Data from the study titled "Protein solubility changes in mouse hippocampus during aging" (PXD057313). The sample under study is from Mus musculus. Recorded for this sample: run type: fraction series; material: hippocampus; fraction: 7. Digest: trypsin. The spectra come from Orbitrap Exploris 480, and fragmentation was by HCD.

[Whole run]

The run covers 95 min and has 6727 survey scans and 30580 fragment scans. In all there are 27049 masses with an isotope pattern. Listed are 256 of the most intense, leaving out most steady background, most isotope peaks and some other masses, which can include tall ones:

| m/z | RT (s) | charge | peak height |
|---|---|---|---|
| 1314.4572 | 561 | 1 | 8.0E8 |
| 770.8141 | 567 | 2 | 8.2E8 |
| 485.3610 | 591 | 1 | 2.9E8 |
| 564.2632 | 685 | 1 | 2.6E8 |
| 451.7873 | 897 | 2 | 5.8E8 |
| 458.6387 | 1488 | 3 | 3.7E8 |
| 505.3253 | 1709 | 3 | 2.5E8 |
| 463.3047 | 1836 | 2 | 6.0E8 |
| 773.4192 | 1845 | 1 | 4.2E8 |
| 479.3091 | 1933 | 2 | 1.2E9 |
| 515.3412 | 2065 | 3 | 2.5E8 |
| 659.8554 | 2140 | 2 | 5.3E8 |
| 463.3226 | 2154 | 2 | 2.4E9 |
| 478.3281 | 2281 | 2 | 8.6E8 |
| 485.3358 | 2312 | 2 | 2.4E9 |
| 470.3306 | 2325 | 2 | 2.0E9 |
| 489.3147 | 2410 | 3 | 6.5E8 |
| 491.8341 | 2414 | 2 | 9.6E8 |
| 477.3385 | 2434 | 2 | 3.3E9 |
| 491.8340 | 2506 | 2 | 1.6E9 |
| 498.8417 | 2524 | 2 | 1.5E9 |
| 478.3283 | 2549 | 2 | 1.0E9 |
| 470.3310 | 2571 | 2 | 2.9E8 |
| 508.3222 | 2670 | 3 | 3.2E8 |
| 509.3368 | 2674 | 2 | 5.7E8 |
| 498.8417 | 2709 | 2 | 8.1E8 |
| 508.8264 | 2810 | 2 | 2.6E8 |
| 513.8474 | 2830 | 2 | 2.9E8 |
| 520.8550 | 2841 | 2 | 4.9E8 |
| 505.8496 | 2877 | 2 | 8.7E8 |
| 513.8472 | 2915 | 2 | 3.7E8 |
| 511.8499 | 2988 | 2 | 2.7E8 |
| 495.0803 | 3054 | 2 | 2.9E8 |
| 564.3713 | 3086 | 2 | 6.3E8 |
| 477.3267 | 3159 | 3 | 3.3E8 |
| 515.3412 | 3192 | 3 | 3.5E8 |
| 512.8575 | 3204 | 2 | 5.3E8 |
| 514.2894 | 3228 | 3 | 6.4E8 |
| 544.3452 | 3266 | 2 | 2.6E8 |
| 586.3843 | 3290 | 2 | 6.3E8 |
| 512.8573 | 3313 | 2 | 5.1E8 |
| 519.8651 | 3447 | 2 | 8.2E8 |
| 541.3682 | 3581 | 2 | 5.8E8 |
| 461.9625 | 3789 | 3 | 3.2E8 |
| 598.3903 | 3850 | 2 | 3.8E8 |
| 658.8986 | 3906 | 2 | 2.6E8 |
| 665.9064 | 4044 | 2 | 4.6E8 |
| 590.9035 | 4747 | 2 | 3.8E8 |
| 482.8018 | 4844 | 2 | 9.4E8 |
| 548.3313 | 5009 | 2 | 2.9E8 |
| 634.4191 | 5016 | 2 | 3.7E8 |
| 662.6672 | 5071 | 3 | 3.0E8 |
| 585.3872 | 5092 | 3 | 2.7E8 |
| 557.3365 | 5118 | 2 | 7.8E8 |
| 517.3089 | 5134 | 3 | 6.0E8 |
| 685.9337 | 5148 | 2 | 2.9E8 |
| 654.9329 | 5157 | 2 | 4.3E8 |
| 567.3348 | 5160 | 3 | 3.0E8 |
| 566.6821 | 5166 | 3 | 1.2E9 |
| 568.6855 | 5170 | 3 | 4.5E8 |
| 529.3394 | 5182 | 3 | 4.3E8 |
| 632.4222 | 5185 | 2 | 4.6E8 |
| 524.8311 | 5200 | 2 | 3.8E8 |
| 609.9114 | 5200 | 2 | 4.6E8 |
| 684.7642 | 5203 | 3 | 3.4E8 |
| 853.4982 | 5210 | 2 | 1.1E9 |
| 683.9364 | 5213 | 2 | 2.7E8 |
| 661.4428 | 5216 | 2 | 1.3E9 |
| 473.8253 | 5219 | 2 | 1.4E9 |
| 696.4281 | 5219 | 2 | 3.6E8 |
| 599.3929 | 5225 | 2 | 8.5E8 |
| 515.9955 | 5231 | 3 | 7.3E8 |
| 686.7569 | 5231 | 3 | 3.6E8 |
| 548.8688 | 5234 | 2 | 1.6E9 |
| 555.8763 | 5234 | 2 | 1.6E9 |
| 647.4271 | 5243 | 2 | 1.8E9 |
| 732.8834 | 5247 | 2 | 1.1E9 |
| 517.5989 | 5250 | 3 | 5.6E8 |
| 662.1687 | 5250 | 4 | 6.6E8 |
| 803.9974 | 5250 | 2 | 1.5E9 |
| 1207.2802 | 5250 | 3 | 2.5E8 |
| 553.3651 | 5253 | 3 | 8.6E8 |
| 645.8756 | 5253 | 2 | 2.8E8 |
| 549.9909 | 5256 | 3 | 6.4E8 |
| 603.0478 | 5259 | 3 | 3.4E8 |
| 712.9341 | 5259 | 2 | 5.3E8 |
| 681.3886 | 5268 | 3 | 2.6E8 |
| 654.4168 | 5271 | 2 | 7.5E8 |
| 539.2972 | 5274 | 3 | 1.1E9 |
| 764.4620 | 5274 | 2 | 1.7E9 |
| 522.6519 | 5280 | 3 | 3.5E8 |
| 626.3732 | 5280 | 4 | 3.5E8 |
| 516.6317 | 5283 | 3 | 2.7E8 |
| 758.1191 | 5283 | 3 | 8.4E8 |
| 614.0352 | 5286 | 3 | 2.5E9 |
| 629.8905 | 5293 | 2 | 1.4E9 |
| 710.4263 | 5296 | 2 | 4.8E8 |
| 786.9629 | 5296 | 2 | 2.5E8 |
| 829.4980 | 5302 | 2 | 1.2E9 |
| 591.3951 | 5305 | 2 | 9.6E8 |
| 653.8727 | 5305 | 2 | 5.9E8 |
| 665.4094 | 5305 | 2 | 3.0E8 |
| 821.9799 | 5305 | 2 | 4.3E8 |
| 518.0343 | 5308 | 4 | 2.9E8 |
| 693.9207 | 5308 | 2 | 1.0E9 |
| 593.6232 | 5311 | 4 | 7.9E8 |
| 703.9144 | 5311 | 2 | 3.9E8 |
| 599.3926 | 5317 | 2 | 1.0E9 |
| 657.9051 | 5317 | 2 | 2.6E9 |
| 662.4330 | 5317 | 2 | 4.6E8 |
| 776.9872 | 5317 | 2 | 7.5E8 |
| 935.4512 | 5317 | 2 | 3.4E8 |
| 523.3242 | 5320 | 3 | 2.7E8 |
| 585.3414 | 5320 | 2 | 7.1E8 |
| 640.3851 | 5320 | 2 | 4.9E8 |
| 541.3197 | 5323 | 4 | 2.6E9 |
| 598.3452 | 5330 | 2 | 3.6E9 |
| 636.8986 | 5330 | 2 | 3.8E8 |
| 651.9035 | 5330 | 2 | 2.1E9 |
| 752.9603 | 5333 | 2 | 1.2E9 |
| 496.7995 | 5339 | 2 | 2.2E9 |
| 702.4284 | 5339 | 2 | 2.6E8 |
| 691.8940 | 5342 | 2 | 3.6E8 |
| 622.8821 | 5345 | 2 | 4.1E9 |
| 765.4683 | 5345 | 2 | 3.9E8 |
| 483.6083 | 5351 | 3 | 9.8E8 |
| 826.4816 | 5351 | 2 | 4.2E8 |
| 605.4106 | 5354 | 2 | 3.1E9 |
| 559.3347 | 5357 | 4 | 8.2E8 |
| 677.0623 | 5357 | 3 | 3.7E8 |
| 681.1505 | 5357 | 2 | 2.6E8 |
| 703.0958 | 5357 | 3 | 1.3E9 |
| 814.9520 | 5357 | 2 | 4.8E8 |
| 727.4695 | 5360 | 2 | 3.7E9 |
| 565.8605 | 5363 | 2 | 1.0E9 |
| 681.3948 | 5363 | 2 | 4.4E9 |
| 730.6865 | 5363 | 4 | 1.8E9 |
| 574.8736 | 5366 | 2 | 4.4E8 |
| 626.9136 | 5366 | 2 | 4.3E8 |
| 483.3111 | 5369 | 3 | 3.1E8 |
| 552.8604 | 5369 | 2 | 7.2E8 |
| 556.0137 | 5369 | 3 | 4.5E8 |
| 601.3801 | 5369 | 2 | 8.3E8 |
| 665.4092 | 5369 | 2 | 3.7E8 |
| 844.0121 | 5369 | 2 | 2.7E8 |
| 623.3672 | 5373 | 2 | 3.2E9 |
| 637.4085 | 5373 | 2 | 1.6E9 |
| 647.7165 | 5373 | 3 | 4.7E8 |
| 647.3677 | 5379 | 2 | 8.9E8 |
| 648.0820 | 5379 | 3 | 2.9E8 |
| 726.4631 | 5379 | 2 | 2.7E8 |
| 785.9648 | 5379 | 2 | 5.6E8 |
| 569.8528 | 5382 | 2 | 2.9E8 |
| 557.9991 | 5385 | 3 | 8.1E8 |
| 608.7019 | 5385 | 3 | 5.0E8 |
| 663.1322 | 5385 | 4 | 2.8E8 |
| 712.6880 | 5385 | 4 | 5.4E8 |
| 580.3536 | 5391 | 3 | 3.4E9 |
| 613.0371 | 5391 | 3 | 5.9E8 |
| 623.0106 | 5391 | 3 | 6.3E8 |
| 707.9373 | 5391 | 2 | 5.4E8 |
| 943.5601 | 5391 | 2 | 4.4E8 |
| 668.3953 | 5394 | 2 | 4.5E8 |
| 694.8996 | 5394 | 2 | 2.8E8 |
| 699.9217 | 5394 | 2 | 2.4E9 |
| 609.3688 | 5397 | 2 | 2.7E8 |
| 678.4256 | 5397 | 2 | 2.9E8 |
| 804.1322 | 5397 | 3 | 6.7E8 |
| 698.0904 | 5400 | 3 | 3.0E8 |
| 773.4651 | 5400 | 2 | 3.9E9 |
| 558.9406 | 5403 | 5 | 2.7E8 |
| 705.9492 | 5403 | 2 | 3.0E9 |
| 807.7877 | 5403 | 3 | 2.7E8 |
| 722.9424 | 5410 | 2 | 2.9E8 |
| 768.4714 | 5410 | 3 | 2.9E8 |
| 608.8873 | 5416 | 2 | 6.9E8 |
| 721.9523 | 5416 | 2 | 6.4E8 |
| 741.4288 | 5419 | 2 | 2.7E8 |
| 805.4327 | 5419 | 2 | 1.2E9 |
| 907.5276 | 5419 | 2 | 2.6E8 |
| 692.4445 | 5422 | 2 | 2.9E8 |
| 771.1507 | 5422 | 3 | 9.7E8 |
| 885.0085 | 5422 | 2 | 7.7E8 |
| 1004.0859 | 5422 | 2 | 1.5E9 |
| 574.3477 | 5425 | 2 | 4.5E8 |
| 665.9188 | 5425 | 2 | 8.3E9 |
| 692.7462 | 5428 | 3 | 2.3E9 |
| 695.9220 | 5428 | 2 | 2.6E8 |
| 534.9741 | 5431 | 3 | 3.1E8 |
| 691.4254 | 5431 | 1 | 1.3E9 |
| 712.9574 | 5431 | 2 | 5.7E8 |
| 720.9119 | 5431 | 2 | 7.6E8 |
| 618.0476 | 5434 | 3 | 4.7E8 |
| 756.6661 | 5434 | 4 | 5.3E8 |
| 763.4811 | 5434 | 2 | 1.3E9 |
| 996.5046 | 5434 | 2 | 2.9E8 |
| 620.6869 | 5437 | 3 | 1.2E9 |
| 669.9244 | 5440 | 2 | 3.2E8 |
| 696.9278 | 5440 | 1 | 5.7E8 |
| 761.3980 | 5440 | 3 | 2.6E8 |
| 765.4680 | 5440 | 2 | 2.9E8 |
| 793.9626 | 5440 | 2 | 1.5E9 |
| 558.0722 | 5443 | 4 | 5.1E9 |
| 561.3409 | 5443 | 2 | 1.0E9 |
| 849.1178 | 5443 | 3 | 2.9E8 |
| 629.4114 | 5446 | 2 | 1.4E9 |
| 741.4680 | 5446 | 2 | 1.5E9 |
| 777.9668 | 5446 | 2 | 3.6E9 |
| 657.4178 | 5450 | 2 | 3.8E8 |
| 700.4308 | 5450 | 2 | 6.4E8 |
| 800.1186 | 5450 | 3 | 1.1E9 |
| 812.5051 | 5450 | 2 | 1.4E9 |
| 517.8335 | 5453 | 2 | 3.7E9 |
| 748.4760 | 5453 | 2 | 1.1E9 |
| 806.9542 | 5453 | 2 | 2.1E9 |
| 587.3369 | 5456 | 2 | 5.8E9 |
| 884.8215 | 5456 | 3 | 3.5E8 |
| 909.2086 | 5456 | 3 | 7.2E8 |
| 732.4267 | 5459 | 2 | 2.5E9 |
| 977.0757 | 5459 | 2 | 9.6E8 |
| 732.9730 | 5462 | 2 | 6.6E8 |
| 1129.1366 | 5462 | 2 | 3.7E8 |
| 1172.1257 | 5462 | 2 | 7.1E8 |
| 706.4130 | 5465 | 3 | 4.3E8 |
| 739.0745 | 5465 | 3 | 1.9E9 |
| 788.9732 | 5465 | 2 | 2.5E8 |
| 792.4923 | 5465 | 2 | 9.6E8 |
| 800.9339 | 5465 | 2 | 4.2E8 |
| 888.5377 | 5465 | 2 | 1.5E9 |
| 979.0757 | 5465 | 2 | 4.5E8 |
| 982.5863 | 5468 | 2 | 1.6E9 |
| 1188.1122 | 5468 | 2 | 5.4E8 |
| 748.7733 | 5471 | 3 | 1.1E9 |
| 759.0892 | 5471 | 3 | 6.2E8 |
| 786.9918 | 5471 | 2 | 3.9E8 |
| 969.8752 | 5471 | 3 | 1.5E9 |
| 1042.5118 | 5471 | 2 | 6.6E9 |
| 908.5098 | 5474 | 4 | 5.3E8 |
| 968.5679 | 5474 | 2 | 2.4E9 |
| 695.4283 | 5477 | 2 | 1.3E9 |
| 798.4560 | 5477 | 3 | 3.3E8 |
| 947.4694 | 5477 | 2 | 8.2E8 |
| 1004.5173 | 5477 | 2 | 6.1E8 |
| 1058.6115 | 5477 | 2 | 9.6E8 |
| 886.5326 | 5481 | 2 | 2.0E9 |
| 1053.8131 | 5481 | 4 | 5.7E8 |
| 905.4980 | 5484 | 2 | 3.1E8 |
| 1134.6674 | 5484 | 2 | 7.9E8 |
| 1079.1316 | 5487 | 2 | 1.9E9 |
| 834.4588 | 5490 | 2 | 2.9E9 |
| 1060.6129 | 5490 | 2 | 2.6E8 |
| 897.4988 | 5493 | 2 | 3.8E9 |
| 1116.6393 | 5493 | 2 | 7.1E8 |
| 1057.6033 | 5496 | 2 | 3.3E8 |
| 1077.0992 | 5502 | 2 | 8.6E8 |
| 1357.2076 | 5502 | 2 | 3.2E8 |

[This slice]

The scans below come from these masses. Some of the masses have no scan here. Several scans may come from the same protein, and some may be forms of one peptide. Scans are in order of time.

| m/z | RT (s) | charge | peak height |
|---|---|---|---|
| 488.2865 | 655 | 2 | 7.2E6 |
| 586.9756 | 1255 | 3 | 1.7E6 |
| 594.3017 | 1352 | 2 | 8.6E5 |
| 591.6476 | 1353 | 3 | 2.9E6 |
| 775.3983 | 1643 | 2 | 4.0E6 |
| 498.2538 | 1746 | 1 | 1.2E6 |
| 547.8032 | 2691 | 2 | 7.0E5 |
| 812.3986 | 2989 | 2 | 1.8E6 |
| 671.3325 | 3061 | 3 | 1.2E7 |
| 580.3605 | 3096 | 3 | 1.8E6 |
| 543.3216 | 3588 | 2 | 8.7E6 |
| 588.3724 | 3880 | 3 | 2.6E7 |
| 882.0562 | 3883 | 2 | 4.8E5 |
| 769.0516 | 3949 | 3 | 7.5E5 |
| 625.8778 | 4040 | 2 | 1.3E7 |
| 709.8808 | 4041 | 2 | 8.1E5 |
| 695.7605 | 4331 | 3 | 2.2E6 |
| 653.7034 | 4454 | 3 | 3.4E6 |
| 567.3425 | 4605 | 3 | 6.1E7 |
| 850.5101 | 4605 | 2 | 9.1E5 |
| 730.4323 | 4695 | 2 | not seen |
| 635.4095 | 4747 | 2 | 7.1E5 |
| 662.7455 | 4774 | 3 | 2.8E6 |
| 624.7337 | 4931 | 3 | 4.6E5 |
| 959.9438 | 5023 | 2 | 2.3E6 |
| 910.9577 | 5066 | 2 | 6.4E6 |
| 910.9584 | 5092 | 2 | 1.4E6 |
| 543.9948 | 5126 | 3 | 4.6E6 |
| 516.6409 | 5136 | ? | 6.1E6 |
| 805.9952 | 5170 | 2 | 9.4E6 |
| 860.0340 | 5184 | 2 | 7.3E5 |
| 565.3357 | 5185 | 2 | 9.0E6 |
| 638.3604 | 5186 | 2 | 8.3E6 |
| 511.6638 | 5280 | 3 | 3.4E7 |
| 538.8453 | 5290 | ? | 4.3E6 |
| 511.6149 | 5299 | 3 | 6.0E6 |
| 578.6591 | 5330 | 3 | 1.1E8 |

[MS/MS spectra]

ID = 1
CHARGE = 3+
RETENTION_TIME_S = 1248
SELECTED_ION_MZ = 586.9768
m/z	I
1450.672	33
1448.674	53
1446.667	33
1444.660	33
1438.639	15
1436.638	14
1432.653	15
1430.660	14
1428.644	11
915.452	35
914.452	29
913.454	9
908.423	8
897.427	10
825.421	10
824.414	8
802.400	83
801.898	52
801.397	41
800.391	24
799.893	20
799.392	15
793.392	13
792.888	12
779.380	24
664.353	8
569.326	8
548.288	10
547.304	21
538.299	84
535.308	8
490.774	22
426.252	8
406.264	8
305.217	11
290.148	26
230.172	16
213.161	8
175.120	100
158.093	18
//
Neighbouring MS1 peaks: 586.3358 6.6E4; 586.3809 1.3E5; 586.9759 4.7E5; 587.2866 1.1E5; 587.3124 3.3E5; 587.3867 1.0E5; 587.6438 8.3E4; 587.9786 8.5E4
Plausible peptides: {"[TMTpro]-TEEDEK[TMTpro]EDR": "firm, 99%"}
Labelled peaks:
175.120	y1
290.148	y2
426.252	y4²⁺
490.774	y5²⁺
548.288	y6²⁺
406.264	b1
535.308	b2
664.353	b3
779.380	b4
908.423	b5
158.093	y1-NH3
305.217	tag ion

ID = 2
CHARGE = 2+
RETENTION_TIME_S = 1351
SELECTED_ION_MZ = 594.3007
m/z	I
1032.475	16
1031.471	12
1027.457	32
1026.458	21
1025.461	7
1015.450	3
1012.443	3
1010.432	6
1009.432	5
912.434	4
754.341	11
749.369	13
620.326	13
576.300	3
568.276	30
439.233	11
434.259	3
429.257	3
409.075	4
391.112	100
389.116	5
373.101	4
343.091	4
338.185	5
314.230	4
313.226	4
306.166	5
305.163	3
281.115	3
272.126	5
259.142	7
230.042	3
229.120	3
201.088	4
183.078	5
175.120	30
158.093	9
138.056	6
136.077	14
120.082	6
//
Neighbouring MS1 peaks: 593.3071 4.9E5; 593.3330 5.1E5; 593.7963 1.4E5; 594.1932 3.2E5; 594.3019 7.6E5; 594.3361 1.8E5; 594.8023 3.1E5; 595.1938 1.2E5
Plausible peptides: {"[TMTpro]-EADEYTR": "firm, 98%"}
Labelled peaks:
175.120	y1
439.233	y3
568.276	y4
754.341	y6
434.259	b1
620.326	b3
749.369	b4
912.434	b5
158.093	y1-NH3
259.142	y2-NH3
136.077	immonium Y

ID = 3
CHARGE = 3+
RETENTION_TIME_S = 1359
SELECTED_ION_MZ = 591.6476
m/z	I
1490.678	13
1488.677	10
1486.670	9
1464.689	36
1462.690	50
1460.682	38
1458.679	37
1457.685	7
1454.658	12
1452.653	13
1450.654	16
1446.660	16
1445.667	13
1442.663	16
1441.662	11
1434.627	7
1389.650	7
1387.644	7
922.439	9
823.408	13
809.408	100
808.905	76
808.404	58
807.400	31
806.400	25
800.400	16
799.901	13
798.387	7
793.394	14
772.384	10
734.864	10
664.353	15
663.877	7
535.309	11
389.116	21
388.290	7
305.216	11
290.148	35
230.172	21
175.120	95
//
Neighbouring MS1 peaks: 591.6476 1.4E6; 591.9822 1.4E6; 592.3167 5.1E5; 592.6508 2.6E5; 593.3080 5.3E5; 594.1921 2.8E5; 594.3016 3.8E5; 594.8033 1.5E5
Plausible peptides: {"[TMTpro]-TEEEEK[TMTpro]EDR": "firm, 99%"}
Labelled peaks:
175.120	y1
290.148	y2
535.309	b2
664.353	b3
793.394	b4
922.439	b5
305.216	tag ion

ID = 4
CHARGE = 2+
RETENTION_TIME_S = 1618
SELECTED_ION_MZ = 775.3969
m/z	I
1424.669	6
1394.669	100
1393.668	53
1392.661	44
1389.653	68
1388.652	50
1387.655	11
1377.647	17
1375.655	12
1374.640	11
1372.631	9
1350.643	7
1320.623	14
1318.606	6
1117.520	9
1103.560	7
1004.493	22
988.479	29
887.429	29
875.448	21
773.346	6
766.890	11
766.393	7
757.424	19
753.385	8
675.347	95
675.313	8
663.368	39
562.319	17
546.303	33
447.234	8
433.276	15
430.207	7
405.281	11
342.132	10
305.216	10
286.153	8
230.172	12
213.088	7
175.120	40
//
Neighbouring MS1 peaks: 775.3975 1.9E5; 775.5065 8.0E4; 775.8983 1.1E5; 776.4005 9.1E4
Plausible peptides: {"[TMTpro]-QETPDEVGSQR": "firm, 99%"}
Labelled peaks:
175.120	y1
447.234	y4
546.303	y5
675.347	y6
887.429	y8
988.479	y9
1117.520	y10
433.276	b1
562.319	b2
663.368	b3
875.448	b5
1004.493	b6
1103.560	b7
286.153	y2-NH3
430.207	y4-NH3
773.346	y7-NH3
405.281	a1
766.393	precursor-H2O²⁺
766.890	precursor-NH3²⁺
213.088	internal-PD
342.132	internal-PDE
305.216	tag ion

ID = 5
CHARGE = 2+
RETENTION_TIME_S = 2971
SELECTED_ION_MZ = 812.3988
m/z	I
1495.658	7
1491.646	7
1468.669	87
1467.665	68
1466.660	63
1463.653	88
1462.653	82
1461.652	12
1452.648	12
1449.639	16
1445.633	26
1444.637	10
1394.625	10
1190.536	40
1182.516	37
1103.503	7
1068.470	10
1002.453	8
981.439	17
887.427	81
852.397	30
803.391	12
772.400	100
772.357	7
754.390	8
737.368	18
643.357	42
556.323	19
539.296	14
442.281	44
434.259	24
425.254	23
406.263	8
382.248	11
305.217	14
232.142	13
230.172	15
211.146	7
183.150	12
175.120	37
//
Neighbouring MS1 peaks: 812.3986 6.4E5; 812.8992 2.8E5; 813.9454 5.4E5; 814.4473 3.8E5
Plausible peptides: {"[TMTpro]-ESTDDESNPLGR": "firm, 99%"}
Labelled peaks:
175.120	y1
232.142	y2
442.281	y4
556.323	y5
643.357	y6
772.400	y7
887.427	y8
1002.453	y9
1103.503	y10
1190.536	y11
434.259	b1
737.368	b4
852.397	b5
981.439	b6
1068.470	b7
1182.516	b8
425.254	y4-NH3
539.296	y5-NH3
754.390	y7-H2O
406.263	a1
803.391	precursor-H2O²⁺
183.150	internal-PL-CO
211.146	internal-PL
305.217	tag ion

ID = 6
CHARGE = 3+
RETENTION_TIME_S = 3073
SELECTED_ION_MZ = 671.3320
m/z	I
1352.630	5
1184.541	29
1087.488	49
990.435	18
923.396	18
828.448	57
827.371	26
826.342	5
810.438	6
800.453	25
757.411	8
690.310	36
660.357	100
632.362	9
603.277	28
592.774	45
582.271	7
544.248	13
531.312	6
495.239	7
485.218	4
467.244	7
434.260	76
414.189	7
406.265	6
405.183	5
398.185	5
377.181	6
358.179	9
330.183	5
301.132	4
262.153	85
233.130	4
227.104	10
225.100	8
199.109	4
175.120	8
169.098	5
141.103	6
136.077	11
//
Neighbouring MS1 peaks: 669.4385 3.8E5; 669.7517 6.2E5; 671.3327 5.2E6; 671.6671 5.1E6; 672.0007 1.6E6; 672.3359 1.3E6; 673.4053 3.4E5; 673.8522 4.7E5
Plausible peptides: {"[TMTpro]-EPEPAPPYHSPEDSR": "firm, 99%"}
Labelled peaks:
175.120	y1
262.153	y2
377.181	y3
603.277	y5
690.310	y6
827.371	y7
414.189	y7²⁺
990.435	y8
1087.488	y9
544.248	y9²⁺
1184.541	y10
592.774	y10²⁺
1352.630	y12
434.260	b1
531.312	b2
660.357	b3
757.411	b4
828.448	b5
405.183	y7-H2O²⁺
810.438	b5-H2O
406.265	a1
632.362	a3
800.453	a5
141.103	internal-PA-CO
169.098	internal-PA
199.109	internal-PE-CO
225.100	internal-HS
227.104	internal-PE
301.132	internal-YH
358.179	internal-PPY
398.185	internal-PYH
485.218	internal-PYHS
495.239	internal-PPYH
582.271	internal-PPYHS
136.077	immonium Y

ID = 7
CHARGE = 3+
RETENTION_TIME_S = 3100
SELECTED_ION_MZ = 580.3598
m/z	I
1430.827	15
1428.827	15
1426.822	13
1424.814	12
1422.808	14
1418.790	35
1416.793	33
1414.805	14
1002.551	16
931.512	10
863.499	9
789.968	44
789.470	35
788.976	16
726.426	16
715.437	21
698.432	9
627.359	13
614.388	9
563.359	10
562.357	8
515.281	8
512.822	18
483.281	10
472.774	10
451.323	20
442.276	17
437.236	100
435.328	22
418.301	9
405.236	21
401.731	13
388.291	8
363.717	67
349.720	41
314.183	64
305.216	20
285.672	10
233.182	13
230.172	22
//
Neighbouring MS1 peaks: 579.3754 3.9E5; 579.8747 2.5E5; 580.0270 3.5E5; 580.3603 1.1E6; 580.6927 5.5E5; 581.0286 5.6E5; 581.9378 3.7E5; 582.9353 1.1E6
Plausible peptides: {"[TMTpro]-K[TMTpro]ATDTYK[TMTpro]": "good, 90%"}
Labelled peaks:
451.323	y1
614.388	y2
715.437	y3
931.512	y5
1002.551	y6
512.822	b4²⁺
305.216	tag ion

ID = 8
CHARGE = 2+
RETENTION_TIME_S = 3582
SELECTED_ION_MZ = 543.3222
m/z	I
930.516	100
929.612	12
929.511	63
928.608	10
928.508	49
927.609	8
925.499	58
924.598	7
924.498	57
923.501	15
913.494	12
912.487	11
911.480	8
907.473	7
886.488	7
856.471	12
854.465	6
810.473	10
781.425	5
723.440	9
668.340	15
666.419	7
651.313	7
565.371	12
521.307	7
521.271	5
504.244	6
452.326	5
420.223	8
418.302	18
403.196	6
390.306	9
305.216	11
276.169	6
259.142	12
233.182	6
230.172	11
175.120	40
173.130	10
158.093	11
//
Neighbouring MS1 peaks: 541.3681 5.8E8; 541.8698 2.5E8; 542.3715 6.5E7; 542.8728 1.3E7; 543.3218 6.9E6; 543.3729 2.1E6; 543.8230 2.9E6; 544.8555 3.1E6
Plausible peptides: {"[TMTpro]-IFTGSTR": "firm, 99%"}
Labelled peaks:
175.120	y1
276.169	y2
420.223	y4
521.271	y5
668.340	y6
418.302	b1
565.371	b2
666.419	b3
723.440	b4
810.473	b5
158.093	y1-NH3
259.142	y2-NH3
403.196	y4-NH3
504.244	y5-NH3
651.313	y6-NH3
390.306	a1
305.216	tag ion

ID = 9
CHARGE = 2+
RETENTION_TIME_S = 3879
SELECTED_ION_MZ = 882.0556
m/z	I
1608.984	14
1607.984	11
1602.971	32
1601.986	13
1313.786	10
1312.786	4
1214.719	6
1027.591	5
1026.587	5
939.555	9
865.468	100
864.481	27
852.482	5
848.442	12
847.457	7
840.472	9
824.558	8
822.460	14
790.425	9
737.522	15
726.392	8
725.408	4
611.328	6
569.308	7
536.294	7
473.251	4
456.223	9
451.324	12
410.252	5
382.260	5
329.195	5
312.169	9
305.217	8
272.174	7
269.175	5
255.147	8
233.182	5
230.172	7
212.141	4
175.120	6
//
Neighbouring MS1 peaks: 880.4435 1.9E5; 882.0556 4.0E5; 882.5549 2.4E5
Plausible peptides: {"[TMTpro]-K[TMTpro]SPEYVK[TMTpro]": "good, 85%"}
Labelled peaks:
451.324	y1
939.555	y5
1026.587	y6
737.522	b1
824.558	b2
1312.786	b6
305.217	tag ion
1027.591	y6 13C

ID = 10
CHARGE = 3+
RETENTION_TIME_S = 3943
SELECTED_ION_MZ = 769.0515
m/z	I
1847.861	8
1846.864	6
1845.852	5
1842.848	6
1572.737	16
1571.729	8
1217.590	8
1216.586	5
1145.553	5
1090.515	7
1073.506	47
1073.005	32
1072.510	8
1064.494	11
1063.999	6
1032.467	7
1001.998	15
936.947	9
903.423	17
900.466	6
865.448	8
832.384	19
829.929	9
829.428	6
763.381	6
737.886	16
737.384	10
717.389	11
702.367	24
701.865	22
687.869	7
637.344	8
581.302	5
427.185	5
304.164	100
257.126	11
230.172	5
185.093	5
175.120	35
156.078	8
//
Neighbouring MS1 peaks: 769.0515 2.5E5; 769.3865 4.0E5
Plausible peptides: {"[TMTpro]-EGSRPEEALEAPSAASDER": "firm, 99%"}
Labelled peaks:
175.120	y1
304.164	y2
832.384	y8
903.423	y9
1032.467	y10
1145.553	y11
1216.586	y12
1571.729	y15
637.344	b9²⁺
701.865	b10²⁺
737.384	b11²⁺
829.428	b13²⁺
900.466	b15²⁺
717.389	b4-NH3
763.381	precursor-NH3³⁺
185.093	internal-PS
427.185	internal-PEEA
702.367	b10²⁺ 13C
737.886	b11²⁺ 13C
829.929	b13²⁺ 13C
1217.590	y12 13C

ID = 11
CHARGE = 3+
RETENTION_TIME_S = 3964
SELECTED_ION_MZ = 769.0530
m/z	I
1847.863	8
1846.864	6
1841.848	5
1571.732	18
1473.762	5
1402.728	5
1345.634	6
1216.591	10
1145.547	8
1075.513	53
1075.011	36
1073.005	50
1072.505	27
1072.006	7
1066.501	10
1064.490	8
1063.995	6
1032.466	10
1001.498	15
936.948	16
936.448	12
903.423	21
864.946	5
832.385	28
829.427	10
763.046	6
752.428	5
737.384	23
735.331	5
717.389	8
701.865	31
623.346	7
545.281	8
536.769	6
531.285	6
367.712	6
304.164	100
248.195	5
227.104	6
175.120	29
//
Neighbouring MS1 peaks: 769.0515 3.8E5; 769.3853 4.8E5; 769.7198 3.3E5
Same precursor as scan 10 and at about the same time. Shared peaks include that scan's y1, y2, y8, y9, y10, y11, y12 and y15.
Plausible peptides: {"[TMTpro]-EGSRPEEALEAPSAASDER": "firm, 99%"}
Labelled peaks:
175.120	y1
304.164	y2
735.331	y7
832.385	y8
903.423	y9
1032.466	y10
1145.547	y11
1216.591	y12
1345.634	y13
1571.732	y15
936.448	y18²⁺
367.712	b4²⁺
545.281	b7²⁺
1402.728	b10
701.865	b10²⁺
1473.762	b11
737.384	b11²⁺
829.427	b13²⁺
864.946	b14²⁺
1001.498	b17²⁺
717.389	b4-NH3
536.769	b7-NH3²⁺
763.046	precursor-H2O³⁺
227.104	internal-PE
936.948	y18²⁺ 13C

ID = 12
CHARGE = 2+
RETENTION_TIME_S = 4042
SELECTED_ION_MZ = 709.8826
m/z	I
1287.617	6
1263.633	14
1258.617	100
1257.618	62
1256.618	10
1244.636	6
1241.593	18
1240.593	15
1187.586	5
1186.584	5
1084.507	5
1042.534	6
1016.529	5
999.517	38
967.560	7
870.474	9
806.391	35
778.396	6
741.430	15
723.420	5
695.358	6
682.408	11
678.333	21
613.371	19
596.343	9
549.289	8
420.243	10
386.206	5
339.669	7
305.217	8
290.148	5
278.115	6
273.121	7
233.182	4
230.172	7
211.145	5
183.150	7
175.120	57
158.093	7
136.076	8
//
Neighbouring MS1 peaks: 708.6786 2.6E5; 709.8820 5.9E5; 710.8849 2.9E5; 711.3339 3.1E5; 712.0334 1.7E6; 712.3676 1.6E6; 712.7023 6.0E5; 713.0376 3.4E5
Plausible peptides: {"[TMTpro]-DEEQPLLDR": "firm, 99%"}
Labelled peaks:
175.120	y1
290.148	y2
613.371	y5
741.430	y6
870.474	y7
999.517	y8
420.243	b1
549.289	b2
678.333	b3
806.391	b4
1016.529	b6
1244.636	b8
158.093	y1-NH3
273.121	y2-NH3
386.206	y3-NH3
596.343	y5-NH3
723.420	y6-H2O
778.396	a4
183.150	internal-PL-CO
211.145	internal-PL
305.217	tag ion

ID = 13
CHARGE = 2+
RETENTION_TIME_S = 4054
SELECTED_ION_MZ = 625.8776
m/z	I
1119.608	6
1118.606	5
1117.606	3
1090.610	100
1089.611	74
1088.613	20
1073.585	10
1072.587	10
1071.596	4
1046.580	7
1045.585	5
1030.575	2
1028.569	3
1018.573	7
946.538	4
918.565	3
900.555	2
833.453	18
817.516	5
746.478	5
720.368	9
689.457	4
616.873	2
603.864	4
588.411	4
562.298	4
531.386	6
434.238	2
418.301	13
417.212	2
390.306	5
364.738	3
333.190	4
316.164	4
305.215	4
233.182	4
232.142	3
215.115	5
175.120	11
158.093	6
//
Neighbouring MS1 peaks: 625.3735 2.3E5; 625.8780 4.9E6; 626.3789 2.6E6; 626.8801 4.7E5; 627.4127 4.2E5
Plausible peptides: {"[TMTpro]-LLGTGATTGR": "firm, 99%"}
Labelled peaks:
175.120	y1
232.142	y2
333.190	y3
434.238	y4
562.298	y6
720.368	y8
833.453	y9
418.301	b1
531.386	b2
588.411	b3
689.457	b4
746.478	b5
817.516	b6
918.565	b7
158.093	y1-NH3
215.115	y2-NH3
316.164	y3-NH3
417.212	y4-NH3
900.555	b7-H2O
390.306	a1
616.873	precursor-H2O²⁺
305.215	tag ion

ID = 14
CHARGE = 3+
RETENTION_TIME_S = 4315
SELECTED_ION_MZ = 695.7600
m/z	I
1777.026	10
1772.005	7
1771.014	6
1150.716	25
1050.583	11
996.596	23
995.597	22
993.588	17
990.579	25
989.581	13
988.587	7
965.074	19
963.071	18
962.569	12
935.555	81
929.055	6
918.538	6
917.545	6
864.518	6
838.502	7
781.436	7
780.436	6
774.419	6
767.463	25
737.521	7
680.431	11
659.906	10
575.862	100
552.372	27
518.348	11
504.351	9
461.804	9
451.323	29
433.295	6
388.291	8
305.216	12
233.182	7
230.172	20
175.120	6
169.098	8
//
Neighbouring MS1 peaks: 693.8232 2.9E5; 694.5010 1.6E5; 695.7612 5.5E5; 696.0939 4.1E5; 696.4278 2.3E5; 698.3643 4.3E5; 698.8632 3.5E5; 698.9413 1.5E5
Plausible peptides: {"[TMTpro]-K[TMTpro]QGLDPASQTK[TMTpro]": "firm, 99%"}
Labelled peaks:
451.323	y1
552.372	y2
680.431	y3
767.463	y4
838.502	y5
935.555	y6
1050.583	y7
737.521	b1
433.295	b2²⁺
461.804	b3²⁺
518.348	b4²⁺
1150.716	b5
575.862	b5²⁺
659.906	b7²⁺
917.545	y6-H2O
169.098	internal-PA
305.216	tag ion

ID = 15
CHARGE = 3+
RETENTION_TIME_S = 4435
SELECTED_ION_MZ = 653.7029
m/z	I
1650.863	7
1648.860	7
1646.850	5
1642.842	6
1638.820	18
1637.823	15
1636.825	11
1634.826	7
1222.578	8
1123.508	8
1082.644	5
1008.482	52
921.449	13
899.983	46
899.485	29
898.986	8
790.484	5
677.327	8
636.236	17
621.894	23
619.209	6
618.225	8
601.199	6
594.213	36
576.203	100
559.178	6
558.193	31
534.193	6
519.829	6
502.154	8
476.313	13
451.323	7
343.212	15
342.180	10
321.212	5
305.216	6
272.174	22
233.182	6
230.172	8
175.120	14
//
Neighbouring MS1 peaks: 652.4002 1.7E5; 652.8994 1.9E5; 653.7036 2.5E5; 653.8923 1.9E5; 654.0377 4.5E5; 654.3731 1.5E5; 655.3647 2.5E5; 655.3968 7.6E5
Plausible peptides: {"[TMTpro]-K[TMTpro]VDSPFSSGSPSR": "firm, 99%"}
Labelled peaks:
175.120	y1
677.327	y7
921.449	y9
1008.482	y10
1123.508	y11
1222.578	y12
476.313	b3²⁺
519.829	b4²⁺
342.180	y3-NH3
305.216	tag ion

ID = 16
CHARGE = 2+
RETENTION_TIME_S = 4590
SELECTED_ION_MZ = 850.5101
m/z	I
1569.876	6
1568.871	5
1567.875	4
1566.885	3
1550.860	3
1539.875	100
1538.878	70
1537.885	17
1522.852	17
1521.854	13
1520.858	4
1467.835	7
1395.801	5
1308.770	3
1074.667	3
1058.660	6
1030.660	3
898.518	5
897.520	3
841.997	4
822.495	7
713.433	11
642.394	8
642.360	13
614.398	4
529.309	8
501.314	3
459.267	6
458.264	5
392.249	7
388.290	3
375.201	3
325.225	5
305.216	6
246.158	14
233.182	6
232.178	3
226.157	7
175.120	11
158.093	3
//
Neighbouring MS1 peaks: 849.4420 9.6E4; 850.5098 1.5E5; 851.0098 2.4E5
Plausible peptides: {"[TMTpro]-SSFK[TMTpro]PGLEAR": "firm, 99%"}
Labelled peaks:
175.120	y1
246.158	y2
375.201	y3
642.360	y6
1074.667	y7
1308.770	y9
392.249	b1
1058.660	b4
158.093	y1-NH3
1030.660	a4
841.997	precursor-NH3²⁺
305.216	tag ion

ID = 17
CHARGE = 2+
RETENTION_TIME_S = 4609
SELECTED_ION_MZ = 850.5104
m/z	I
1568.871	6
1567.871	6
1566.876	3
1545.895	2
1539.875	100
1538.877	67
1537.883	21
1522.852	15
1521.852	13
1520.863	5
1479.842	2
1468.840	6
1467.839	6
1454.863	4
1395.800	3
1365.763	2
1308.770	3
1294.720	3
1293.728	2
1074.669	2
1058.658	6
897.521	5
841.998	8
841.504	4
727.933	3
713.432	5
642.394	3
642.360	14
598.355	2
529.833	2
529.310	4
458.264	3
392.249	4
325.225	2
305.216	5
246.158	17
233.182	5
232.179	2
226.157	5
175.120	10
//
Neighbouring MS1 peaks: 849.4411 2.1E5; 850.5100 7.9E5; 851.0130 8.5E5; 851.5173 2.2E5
The same precursor as scan 16 and at about the same time. The peaks in common include that scan's b1, b4, y1, y2, y6, y7 and y9.
Plausible peptides: {"[TMTpro]-SSFK[TMTpro]PGLEAR": "firm, 99%"}
Labelled peaks:
175.120	y1
246.158	y2
642.360	y6
1074.669	y7
1308.770	y9
392.249	b1
1058.658	b4
1454.863	b8
727.933	b8²⁺
598.355	a3
841.504	precursor-H2O²⁺
841.998	precursor-NH3²⁺
305.216	tag ion

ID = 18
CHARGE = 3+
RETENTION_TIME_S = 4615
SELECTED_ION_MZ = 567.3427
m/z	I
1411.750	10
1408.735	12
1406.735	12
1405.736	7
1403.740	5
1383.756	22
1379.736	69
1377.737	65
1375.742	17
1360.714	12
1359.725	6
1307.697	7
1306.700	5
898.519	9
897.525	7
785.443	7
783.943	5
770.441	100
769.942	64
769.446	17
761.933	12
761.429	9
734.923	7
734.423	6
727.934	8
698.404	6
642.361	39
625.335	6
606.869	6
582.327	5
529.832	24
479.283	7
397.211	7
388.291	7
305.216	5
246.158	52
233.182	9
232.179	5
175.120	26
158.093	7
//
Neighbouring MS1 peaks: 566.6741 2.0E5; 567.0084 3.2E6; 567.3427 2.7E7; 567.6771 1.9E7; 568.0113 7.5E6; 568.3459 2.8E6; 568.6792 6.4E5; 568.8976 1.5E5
The same neutral mass as scan 17, in a different charge state and at about the same time. Shared peaks include that scan's b8²⁺, y1, y2 and y6.
Plausible peptides: {"[TMTpro]-SSFK[TMTpro]PGLEAR": "firm, 99%"}
Labelled peaks:
175.120	y1
246.158	y2
642.361	y6
479.283	b2
529.832	b4²⁺
606.869	b6²⁺
727.934	b8²⁺
158.093	y1-NH3
625.335	y6-NH3
397.211	internal-PGLE
305.216	tag ion

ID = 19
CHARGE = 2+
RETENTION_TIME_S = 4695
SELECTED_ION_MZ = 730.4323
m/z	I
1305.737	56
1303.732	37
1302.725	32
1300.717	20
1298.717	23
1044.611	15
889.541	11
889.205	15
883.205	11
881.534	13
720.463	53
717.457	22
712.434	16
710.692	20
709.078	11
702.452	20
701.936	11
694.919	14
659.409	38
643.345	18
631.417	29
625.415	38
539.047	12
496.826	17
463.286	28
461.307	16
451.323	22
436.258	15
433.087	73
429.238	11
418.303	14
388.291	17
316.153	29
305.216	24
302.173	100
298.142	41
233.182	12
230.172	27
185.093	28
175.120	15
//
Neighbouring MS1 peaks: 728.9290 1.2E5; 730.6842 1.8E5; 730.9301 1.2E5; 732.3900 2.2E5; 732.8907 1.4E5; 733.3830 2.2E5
Plausible peptides: {"[TMTpro]-MQGLSSTK[TMTpro]": "tentative, 55%"}
Labelled peaks:
451.323	y1
436.258	b1
305.216	tag ion

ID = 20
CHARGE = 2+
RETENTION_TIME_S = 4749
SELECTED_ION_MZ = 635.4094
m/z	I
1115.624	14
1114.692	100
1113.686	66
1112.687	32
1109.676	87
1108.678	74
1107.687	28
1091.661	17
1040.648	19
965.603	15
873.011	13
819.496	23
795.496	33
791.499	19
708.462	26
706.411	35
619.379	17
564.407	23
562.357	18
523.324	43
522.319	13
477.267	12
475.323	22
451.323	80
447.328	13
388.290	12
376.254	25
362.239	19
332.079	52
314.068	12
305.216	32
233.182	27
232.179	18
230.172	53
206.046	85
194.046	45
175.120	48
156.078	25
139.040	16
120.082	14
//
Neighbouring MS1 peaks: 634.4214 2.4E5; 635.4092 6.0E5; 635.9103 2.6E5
Plausible peptides: {"[TMTpro]-GLSGSIK[TMTpro]": "firm, 99%"}
Labelled peaks:
451.323	y1
564.407	y2
708.462	y4
795.496	y5
362.239	b1
475.323	b2
562.357	b3
619.379	b4
706.411	b5
819.496	b6
447.328	a2
791.499	a6
305.216	tag ion

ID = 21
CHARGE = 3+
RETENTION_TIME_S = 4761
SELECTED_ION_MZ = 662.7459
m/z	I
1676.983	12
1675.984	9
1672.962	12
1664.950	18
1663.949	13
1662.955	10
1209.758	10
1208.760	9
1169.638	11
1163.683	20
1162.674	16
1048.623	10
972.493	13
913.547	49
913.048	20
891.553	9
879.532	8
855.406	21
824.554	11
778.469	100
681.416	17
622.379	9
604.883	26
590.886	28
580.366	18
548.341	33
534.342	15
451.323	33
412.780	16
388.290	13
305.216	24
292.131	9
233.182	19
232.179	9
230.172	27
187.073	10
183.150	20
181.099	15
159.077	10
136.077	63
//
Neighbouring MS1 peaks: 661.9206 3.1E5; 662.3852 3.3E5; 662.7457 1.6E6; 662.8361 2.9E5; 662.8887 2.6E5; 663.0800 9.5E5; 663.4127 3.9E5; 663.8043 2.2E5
Plausible peptides: {"[TMTpro]-SK[TMTpro]PSSLPTEK[TMTpro]": "firm, 99%"}
Labelled peaks:
451.323	y1
580.366	y2
681.416	y3
778.469	y4
891.553	y5
1162.674	y8
824.554	b2
412.780	b2²⁺
548.341	b5²⁺
1208.760	b6
604.883	b6²⁺
305.216	tag ion
1163.683	y8 13C
1209.758	b6 13C

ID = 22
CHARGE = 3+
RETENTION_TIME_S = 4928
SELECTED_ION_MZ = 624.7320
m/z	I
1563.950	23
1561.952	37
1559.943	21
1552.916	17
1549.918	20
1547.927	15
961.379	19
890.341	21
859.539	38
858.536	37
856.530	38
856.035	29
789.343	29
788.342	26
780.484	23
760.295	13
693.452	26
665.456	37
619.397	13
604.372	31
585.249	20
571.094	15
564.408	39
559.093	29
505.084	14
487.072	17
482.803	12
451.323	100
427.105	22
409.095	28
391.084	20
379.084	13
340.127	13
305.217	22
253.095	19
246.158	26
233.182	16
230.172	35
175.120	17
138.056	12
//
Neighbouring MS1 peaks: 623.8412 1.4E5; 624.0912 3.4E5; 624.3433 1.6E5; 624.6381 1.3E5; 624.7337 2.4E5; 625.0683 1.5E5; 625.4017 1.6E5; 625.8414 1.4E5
Plausible peptides: {"[TMTpro]-QK[TMTpro]NIDTIK[TMTpro]": "firm, 98%"}
Labelled peaks:
451.323	y1
564.408	y2
665.456	y3
780.484	y4
604.372	b5²⁺
305.217	tag ion

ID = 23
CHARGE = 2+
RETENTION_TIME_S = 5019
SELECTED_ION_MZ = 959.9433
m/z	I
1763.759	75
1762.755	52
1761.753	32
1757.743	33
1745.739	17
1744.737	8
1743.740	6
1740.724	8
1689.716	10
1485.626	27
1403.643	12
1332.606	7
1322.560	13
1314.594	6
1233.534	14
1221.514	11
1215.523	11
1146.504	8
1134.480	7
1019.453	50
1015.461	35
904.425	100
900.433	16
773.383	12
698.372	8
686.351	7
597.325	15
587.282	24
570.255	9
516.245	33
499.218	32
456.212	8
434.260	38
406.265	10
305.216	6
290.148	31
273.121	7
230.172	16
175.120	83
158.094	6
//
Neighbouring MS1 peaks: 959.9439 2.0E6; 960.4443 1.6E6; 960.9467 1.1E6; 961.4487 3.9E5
Plausible peptides: {"[TMTpro]-EYTSDDMSVAPEDR": "firm, 99%"}
Labelled peaks:
175.120	y1
290.148	y2
516.245	y4
587.282	y5
686.351	y6
773.383	y7
904.425	y8
1019.453	y9
1134.480	y10
1221.514	y11
1322.560	y12
1485.626	y13
434.260	b1
597.325	b2
698.372	b3
900.433	b5
1015.461	b6
1146.504	b7
1233.534	b8
1332.606	b9
1403.643	b10
158.094	y1-NH3
273.121	y2-NH3
499.218	y4-NH3
570.255	y5-NH3
1215.523	b8-H2O
1314.594	b9-H2O
406.265	a1
305.216	tag ion

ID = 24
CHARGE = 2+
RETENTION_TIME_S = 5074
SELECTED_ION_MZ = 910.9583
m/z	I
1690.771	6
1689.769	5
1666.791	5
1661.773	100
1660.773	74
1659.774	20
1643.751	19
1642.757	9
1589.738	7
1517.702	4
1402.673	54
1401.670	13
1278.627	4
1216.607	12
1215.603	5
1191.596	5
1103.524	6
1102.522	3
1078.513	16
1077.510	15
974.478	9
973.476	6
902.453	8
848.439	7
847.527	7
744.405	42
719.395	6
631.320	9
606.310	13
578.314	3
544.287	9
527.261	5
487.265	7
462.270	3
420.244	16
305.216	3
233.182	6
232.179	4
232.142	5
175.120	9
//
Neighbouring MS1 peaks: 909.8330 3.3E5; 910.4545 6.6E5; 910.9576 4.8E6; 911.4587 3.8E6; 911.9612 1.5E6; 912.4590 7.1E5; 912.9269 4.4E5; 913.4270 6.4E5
Plausible peptides: {"[TMTpro]-DGELENDISGPSAGR": "firm, 99%"}
Labelled peaks:
175.120	y1
232.142	y2
487.265	y5
544.287	y6
631.320	y7
744.405	y8
973.476	y10
1102.522	y11
1215.603	y12
1401.670	y14
420.244	b1
606.310	b3
719.395	b4
848.439	b5
1077.510	b7
527.261	y6-NH3
578.314	a3
305.216	tag ion
1078.513	b7 13C

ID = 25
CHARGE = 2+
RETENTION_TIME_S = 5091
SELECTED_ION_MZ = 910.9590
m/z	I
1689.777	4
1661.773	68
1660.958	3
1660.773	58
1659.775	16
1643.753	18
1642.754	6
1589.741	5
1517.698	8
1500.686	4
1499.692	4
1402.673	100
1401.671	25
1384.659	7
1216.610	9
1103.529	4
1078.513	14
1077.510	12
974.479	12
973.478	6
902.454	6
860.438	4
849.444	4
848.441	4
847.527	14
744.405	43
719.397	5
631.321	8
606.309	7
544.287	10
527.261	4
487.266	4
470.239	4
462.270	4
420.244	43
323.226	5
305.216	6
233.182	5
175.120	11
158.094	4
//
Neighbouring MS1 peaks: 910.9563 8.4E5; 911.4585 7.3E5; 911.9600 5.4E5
Same precursor as scan 24 and at about the same time. The peaks in common include that scan's b7, y1, y5, y6, y7, y8, y10 and y14.
Plausible peptides: {"[TMTpro]-DGELENDISGPSAGR": "firm, 99%"}
Labelled peaks:
175.120	y1
487.266	y5
544.287	y6
631.321	y7
744.405	y8
973.478	y10
1401.671	y14
420.244	b1
606.309	b3
719.397	b4
848.441	b5
1077.510	b7
158.094	y1-NH3
470.239	y5-NH3
527.261	y6-NH3
305.216	tag ion
1078.513	b7 13C

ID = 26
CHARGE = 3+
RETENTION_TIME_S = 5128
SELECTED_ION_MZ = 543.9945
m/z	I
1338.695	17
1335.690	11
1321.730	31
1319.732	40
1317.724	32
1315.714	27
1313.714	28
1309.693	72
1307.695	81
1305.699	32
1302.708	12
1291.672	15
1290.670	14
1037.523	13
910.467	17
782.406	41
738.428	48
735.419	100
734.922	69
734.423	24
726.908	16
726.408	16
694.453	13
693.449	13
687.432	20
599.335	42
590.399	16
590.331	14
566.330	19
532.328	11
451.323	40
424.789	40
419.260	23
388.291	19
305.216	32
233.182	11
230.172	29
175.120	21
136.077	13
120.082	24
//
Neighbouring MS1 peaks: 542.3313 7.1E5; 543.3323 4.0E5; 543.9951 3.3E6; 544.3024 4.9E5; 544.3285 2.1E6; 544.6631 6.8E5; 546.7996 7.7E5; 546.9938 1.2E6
Plausible peptides: {"[TMTpro]-NFTDQLRK[TMTpro]": "firm, 99%"}
Labelled peaks:
451.323	y1
424.789	y4²⁺
419.260	b1
566.330	b2
782.406	b4
910.467	b5
590.331	b7²⁺
590.399	y2-NH3
120.082	immonium F
305.216	tag ion

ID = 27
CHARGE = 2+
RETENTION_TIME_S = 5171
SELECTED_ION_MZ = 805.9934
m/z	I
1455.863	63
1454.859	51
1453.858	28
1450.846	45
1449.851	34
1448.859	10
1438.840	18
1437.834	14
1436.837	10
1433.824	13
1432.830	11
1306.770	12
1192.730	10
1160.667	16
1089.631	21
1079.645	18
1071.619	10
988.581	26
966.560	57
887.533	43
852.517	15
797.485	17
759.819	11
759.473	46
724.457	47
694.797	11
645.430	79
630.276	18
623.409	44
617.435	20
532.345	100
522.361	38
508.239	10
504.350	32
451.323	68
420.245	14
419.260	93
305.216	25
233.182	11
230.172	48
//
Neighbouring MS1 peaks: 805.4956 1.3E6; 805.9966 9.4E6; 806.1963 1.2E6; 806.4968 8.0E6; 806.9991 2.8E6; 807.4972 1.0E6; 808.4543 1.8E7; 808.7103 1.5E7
Plausible peptides: {"[TMTpro]-NLINQTTAK[TMTpro]": "firm, 99%"}
Labelled peaks:
451.323	y1
522.361	y2
623.409	y3
724.457	y4
852.517	y5
966.560	y6
1079.645	y7
1192.730	y8
419.260	b1
532.345	b2
645.430	b3
759.473	b4
887.533	b5
988.581	b6
1089.631	b7
1160.667	b8
1071.619	b7-H2O
504.350	a2
617.435	a3
797.485	precursor-NH3²⁺
305.216	tag ion

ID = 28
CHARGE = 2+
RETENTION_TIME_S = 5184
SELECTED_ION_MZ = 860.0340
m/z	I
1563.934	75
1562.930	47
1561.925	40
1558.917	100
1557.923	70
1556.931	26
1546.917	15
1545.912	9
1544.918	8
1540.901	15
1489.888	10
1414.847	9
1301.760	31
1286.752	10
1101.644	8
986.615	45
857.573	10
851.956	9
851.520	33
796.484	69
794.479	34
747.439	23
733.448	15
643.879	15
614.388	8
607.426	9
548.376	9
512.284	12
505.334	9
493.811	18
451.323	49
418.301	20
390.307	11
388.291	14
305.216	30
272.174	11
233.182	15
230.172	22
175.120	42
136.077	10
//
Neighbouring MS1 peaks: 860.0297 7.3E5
Plausible peptides: {"[TMTpro]-LSLDELHRK[TMTpro]": "firm, 99%"}
Labelled peaks:
451.323	y1
607.426	y2
857.573	y4
986.615	y5
493.811	y5²⁺
1101.644	y6
1301.760	y8
418.301	b1
505.334	b2
733.448	b4
390.307	a1
851.520	precursor-NH3²⁺
305.216	tag ion

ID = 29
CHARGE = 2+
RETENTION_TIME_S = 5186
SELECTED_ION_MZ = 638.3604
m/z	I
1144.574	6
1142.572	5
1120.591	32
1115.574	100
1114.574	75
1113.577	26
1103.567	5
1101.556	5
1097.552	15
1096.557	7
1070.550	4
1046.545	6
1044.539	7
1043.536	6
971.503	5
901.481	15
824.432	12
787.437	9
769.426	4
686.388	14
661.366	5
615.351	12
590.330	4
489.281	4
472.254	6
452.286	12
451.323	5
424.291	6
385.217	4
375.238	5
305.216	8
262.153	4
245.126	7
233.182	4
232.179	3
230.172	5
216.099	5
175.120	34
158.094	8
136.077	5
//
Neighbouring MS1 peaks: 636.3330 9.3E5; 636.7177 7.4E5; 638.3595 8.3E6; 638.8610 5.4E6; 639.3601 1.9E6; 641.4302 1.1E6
Plausible peptides: {"[TMTpro]-FYATNLSR": "firm, 99%"}
Labelled peaks:
175.120	y1
262.153	y2
375.238	y3
489.281	y4
590.330	y5
661.366	y6
824.432	y7
452.286	b1
615.351	b2
686.388	b3
787.437	b4
901.481	b5
158.094	y1-NH3
245.126	y2-NH3
472.254	y4-NH3
769.426	b4-H2O
424.291	a1
136.077	immonium Y
305.216	tag ion

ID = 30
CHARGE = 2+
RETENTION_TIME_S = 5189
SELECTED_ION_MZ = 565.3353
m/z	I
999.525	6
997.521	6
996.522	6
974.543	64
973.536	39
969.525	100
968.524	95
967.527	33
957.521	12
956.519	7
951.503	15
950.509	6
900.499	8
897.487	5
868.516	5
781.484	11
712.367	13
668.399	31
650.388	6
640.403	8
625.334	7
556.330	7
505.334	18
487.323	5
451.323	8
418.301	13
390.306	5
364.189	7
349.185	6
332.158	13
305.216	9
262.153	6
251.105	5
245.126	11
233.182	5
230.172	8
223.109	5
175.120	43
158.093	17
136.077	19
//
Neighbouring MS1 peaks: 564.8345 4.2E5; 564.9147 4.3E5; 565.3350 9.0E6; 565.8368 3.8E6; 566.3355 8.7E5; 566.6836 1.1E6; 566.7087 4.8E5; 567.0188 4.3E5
Plausible peptides: {"[TMTpro]-LSYLSSR": "firm, 99%"}
Labelled peaks:
175.120	y1
262.153	y2
349.185	y3
625.334	y5
712.367	y6
418.301	b1
505.334	b2
668.399	b3
781.484	b4
868.516	b5
158.093	y1-NH3
245.126	y2-NH3
332.158	y3-NH3
487.323	b2-H2O
650.388	b3-H2O
390.306	a1
640.403	a3
556.330	precursor-H2O²⁺
364.189	internal-SYL
136.077	immonium Y
305.216	tag ion

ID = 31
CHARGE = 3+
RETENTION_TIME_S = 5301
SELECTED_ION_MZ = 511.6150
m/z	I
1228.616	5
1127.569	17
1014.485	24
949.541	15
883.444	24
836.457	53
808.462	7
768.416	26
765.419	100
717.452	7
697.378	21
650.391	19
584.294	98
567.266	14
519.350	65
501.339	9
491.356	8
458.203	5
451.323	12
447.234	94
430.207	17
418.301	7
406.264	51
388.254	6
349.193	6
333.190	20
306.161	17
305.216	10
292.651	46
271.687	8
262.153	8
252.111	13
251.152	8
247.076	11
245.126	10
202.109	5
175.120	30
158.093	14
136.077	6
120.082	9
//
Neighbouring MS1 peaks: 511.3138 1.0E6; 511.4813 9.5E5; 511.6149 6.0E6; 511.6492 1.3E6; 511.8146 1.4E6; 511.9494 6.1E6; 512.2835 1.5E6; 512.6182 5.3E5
Plausible peptides: {"[TMTpro]-TIMDALHNASR": "firm, 99%"}
Labelled peaks:
175.120	y1
262.153	y2
333.190	y3
447.234	y4
584.294	y5
292.651	y5²⁺
697.378	y6
349.193	y6²⁺
768.416	y7
883.444	y8
1014.485	y9
1127.569	y10
406.264	b1
519.350	b2
650.391	b3
765.419	b4
836.457	b5
949.541	b6
158.093	y1-NH3
245.126	y2-NH3
430.207	y4-NH3
567.266	y5-NH3
501.339	b2-H2O
491.356	a2
808.462	a5
247.076	internal-MD
251.152	internal-LH
252.111	internal-HN
305.216	tag ion

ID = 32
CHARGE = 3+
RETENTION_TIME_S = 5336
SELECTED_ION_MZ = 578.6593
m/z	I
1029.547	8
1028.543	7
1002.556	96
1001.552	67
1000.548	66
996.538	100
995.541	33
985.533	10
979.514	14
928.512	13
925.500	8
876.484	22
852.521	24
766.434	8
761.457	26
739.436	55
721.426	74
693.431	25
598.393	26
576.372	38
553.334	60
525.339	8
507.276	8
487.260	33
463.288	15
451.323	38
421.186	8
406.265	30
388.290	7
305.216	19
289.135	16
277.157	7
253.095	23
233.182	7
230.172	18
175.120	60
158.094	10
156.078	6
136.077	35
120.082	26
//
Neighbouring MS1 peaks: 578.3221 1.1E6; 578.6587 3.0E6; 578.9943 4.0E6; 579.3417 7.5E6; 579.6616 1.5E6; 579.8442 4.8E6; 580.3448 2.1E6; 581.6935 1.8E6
Plausible peptides: {"[TMTpro]-TFPAHDYFK[TMTpro]": "firm, 99%"}
Labelled peaks:
451.323	y1
598.393	y2
761.457	y3
876.484	y4
507.276	y5²⁺
406.265	b1
553.334	b2
721.426	b4
487.260	b6²⁺
995.541	y5-H2O
525.339	a2
693.431	a4
421.186	internal-PAHD
120.082	immonium F
136.077	immonium Y
305.216	tag ion

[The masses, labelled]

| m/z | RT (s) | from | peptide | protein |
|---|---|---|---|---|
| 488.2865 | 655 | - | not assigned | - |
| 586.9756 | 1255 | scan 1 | [TMTpro]-TEEDEK[TMTpro]EDR | a variant or close relative of Ddx19a |
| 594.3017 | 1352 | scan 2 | [TMTpro]-EADEYTR | Tenm3 |
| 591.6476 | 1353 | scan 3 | [TMTpro]-TEEEEK[TMTpro]EDR | Ddx19a |
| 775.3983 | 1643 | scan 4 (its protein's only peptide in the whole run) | [TMTpro]-QETPDEVGSQR | Prkce (rests on one peptide) |
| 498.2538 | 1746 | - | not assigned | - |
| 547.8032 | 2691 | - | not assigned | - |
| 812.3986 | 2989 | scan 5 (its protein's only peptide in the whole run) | [TMTpro]-ESTDDESNPLGR | Trip12 (rests on one peptide) |
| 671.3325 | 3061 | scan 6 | [TMTpro]-EPEPAPPYHSPEDSR | Kcnq2 |
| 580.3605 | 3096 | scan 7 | [TMTpro]-K[TMTpro]ATDTYK[TMTpro] | Fcho2 |
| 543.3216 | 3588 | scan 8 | [TMTpro]-IFTGSTR | Arfgef1 (or a close relative) |
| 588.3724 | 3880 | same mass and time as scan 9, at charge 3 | [TMTpro]-K[TMTpro]SPEYVK[TMTpro] | Myo6 |
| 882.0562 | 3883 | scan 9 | [TMTpro]-K[TMTpro]SPEYVK[TMTpro] | Myo6 |
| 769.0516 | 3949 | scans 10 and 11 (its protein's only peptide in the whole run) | [TMTpro]-EGSRPEEALEAPSAASDER | Pagr1a (rests on one peptide) |
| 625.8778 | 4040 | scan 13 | [TMTpro]-LLGTGATTGR | Shank3 |
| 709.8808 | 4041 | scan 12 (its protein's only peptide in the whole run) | [TMTpro]-DEEQPLLDR | Sun1 (rests on one peptide) |
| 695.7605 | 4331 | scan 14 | [TMTpro]-K[TMTpro]QGLDPASQTK[TMTpro] | Klc2 |
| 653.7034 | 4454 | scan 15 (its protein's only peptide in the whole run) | [TMTpro]-K[TMTpro]VDSPFSSGSPSR | Prkag2 (rests on one peptide) |
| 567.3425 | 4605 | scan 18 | [TMTpro]-SSFK[TMTpro]PGLEAR | Shank3 |
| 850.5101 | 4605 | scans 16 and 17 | [TMTpro]-SSFK[TMTpro]PGLEAR | Shank3 |
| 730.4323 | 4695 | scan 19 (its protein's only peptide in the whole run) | [TMTpro]-MQGLSSTK[TMTpro] (uncertain) | Foxred2, if the peptide is right (rests on one peptide) |
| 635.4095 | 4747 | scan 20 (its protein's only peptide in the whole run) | [TMTpro]-GLSGSIK[TMTpro] | Grin3a (rests on one peptide) |
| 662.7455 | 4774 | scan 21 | [TMTpro]-SK[TMTpro]PSSLPTEK[TMTpro] | Fcho2 |
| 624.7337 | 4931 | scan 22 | [TMTpro]-QK[TMTpro]NIDTIK[TMTpro] | Arfgef1 (or a close relative) |
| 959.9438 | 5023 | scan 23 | [TMTpro]-EYTSDDMSVAPEDR | Arfgef1 |
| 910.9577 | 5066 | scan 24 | [TMTpro]-DGELENDISGPSAGR | Shank3 |
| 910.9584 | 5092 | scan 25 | [TMTpro]-DGELENDISGPSAGR | Shank3 |
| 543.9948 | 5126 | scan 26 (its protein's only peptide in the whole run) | [TMTpro]-NFTDQLRK[TMTpro] | Ago1 (rests on one peptide) |
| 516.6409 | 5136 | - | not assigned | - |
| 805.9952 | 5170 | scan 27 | [TMTpro]-NLINQTTAK[TMTpro] | Arfgef1 (or a close relative) |
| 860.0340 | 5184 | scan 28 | [TMTpro]-LSLDELHRK[TMTpro] | Atp1a1 |
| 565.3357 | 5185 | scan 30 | [TMTpro]-LSYLSSR | Tenm3 (or a close relative) |
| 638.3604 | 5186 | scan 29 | [TMTpro]-FYATNLSR | Kcnq2 |
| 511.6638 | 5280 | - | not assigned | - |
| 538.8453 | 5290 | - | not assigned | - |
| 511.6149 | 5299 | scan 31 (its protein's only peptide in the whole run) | [TMTpro]-TIMDALHNASR | Ift74 (rests on one peptide) |
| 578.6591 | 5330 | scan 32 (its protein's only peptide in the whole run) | [TMTpro]-TFPAHDYFK[TMTpro] | Rabgap1l (or a close relative) (rests on one peptide) |

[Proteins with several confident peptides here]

- Scans 1 and 3: 2 peptides of ATP-dependent RNA helicase DDX19A (Ddx19a, Q61655) or of its close relatives.
- Scans 2 and 30: 2 peptides of Teneurin-3 (Tenm3, Q9WTS6). These scans cover residues 70-76 and 1013-1019 of its 2715 residues. 1 of the peptides could also come from a close relative.
- Scans 6 and 29: 2 peptides of Potassium voltage-gated channel subfamily KQT member 2 (Kcnq2, Q9Z351). These scans cover residues 346-353 and 672-686 of its 759 residues.
- Scans 7 and 21: 2 peptides of F-BAR domain only protein 2 (Fcho2, Q3UQN2). These scans cover residues 172-178 and 410-419 of its 809 residues.
- Scans 8, 22, 23 and 27: 4 peptides of Brefeldin A-inhibited guanine nucleotide-exchange protein 1 (Arfgef1, G3X9K3). These scans cover residues 187-195, 1017-1024, 1125-1131 and 1360-1373 of its 1846 residues. 3 of the peptides could also come from a close relative.
- Scans 13, 16, 17, 18, 24 and 25: 3 peptides of SH3 and multiple ankyrin repeat domains protein 3 (Shank3, Q4ACU6). These scans cover residues 413-427, 852-861 and 1058-1067 of its 1730 residues.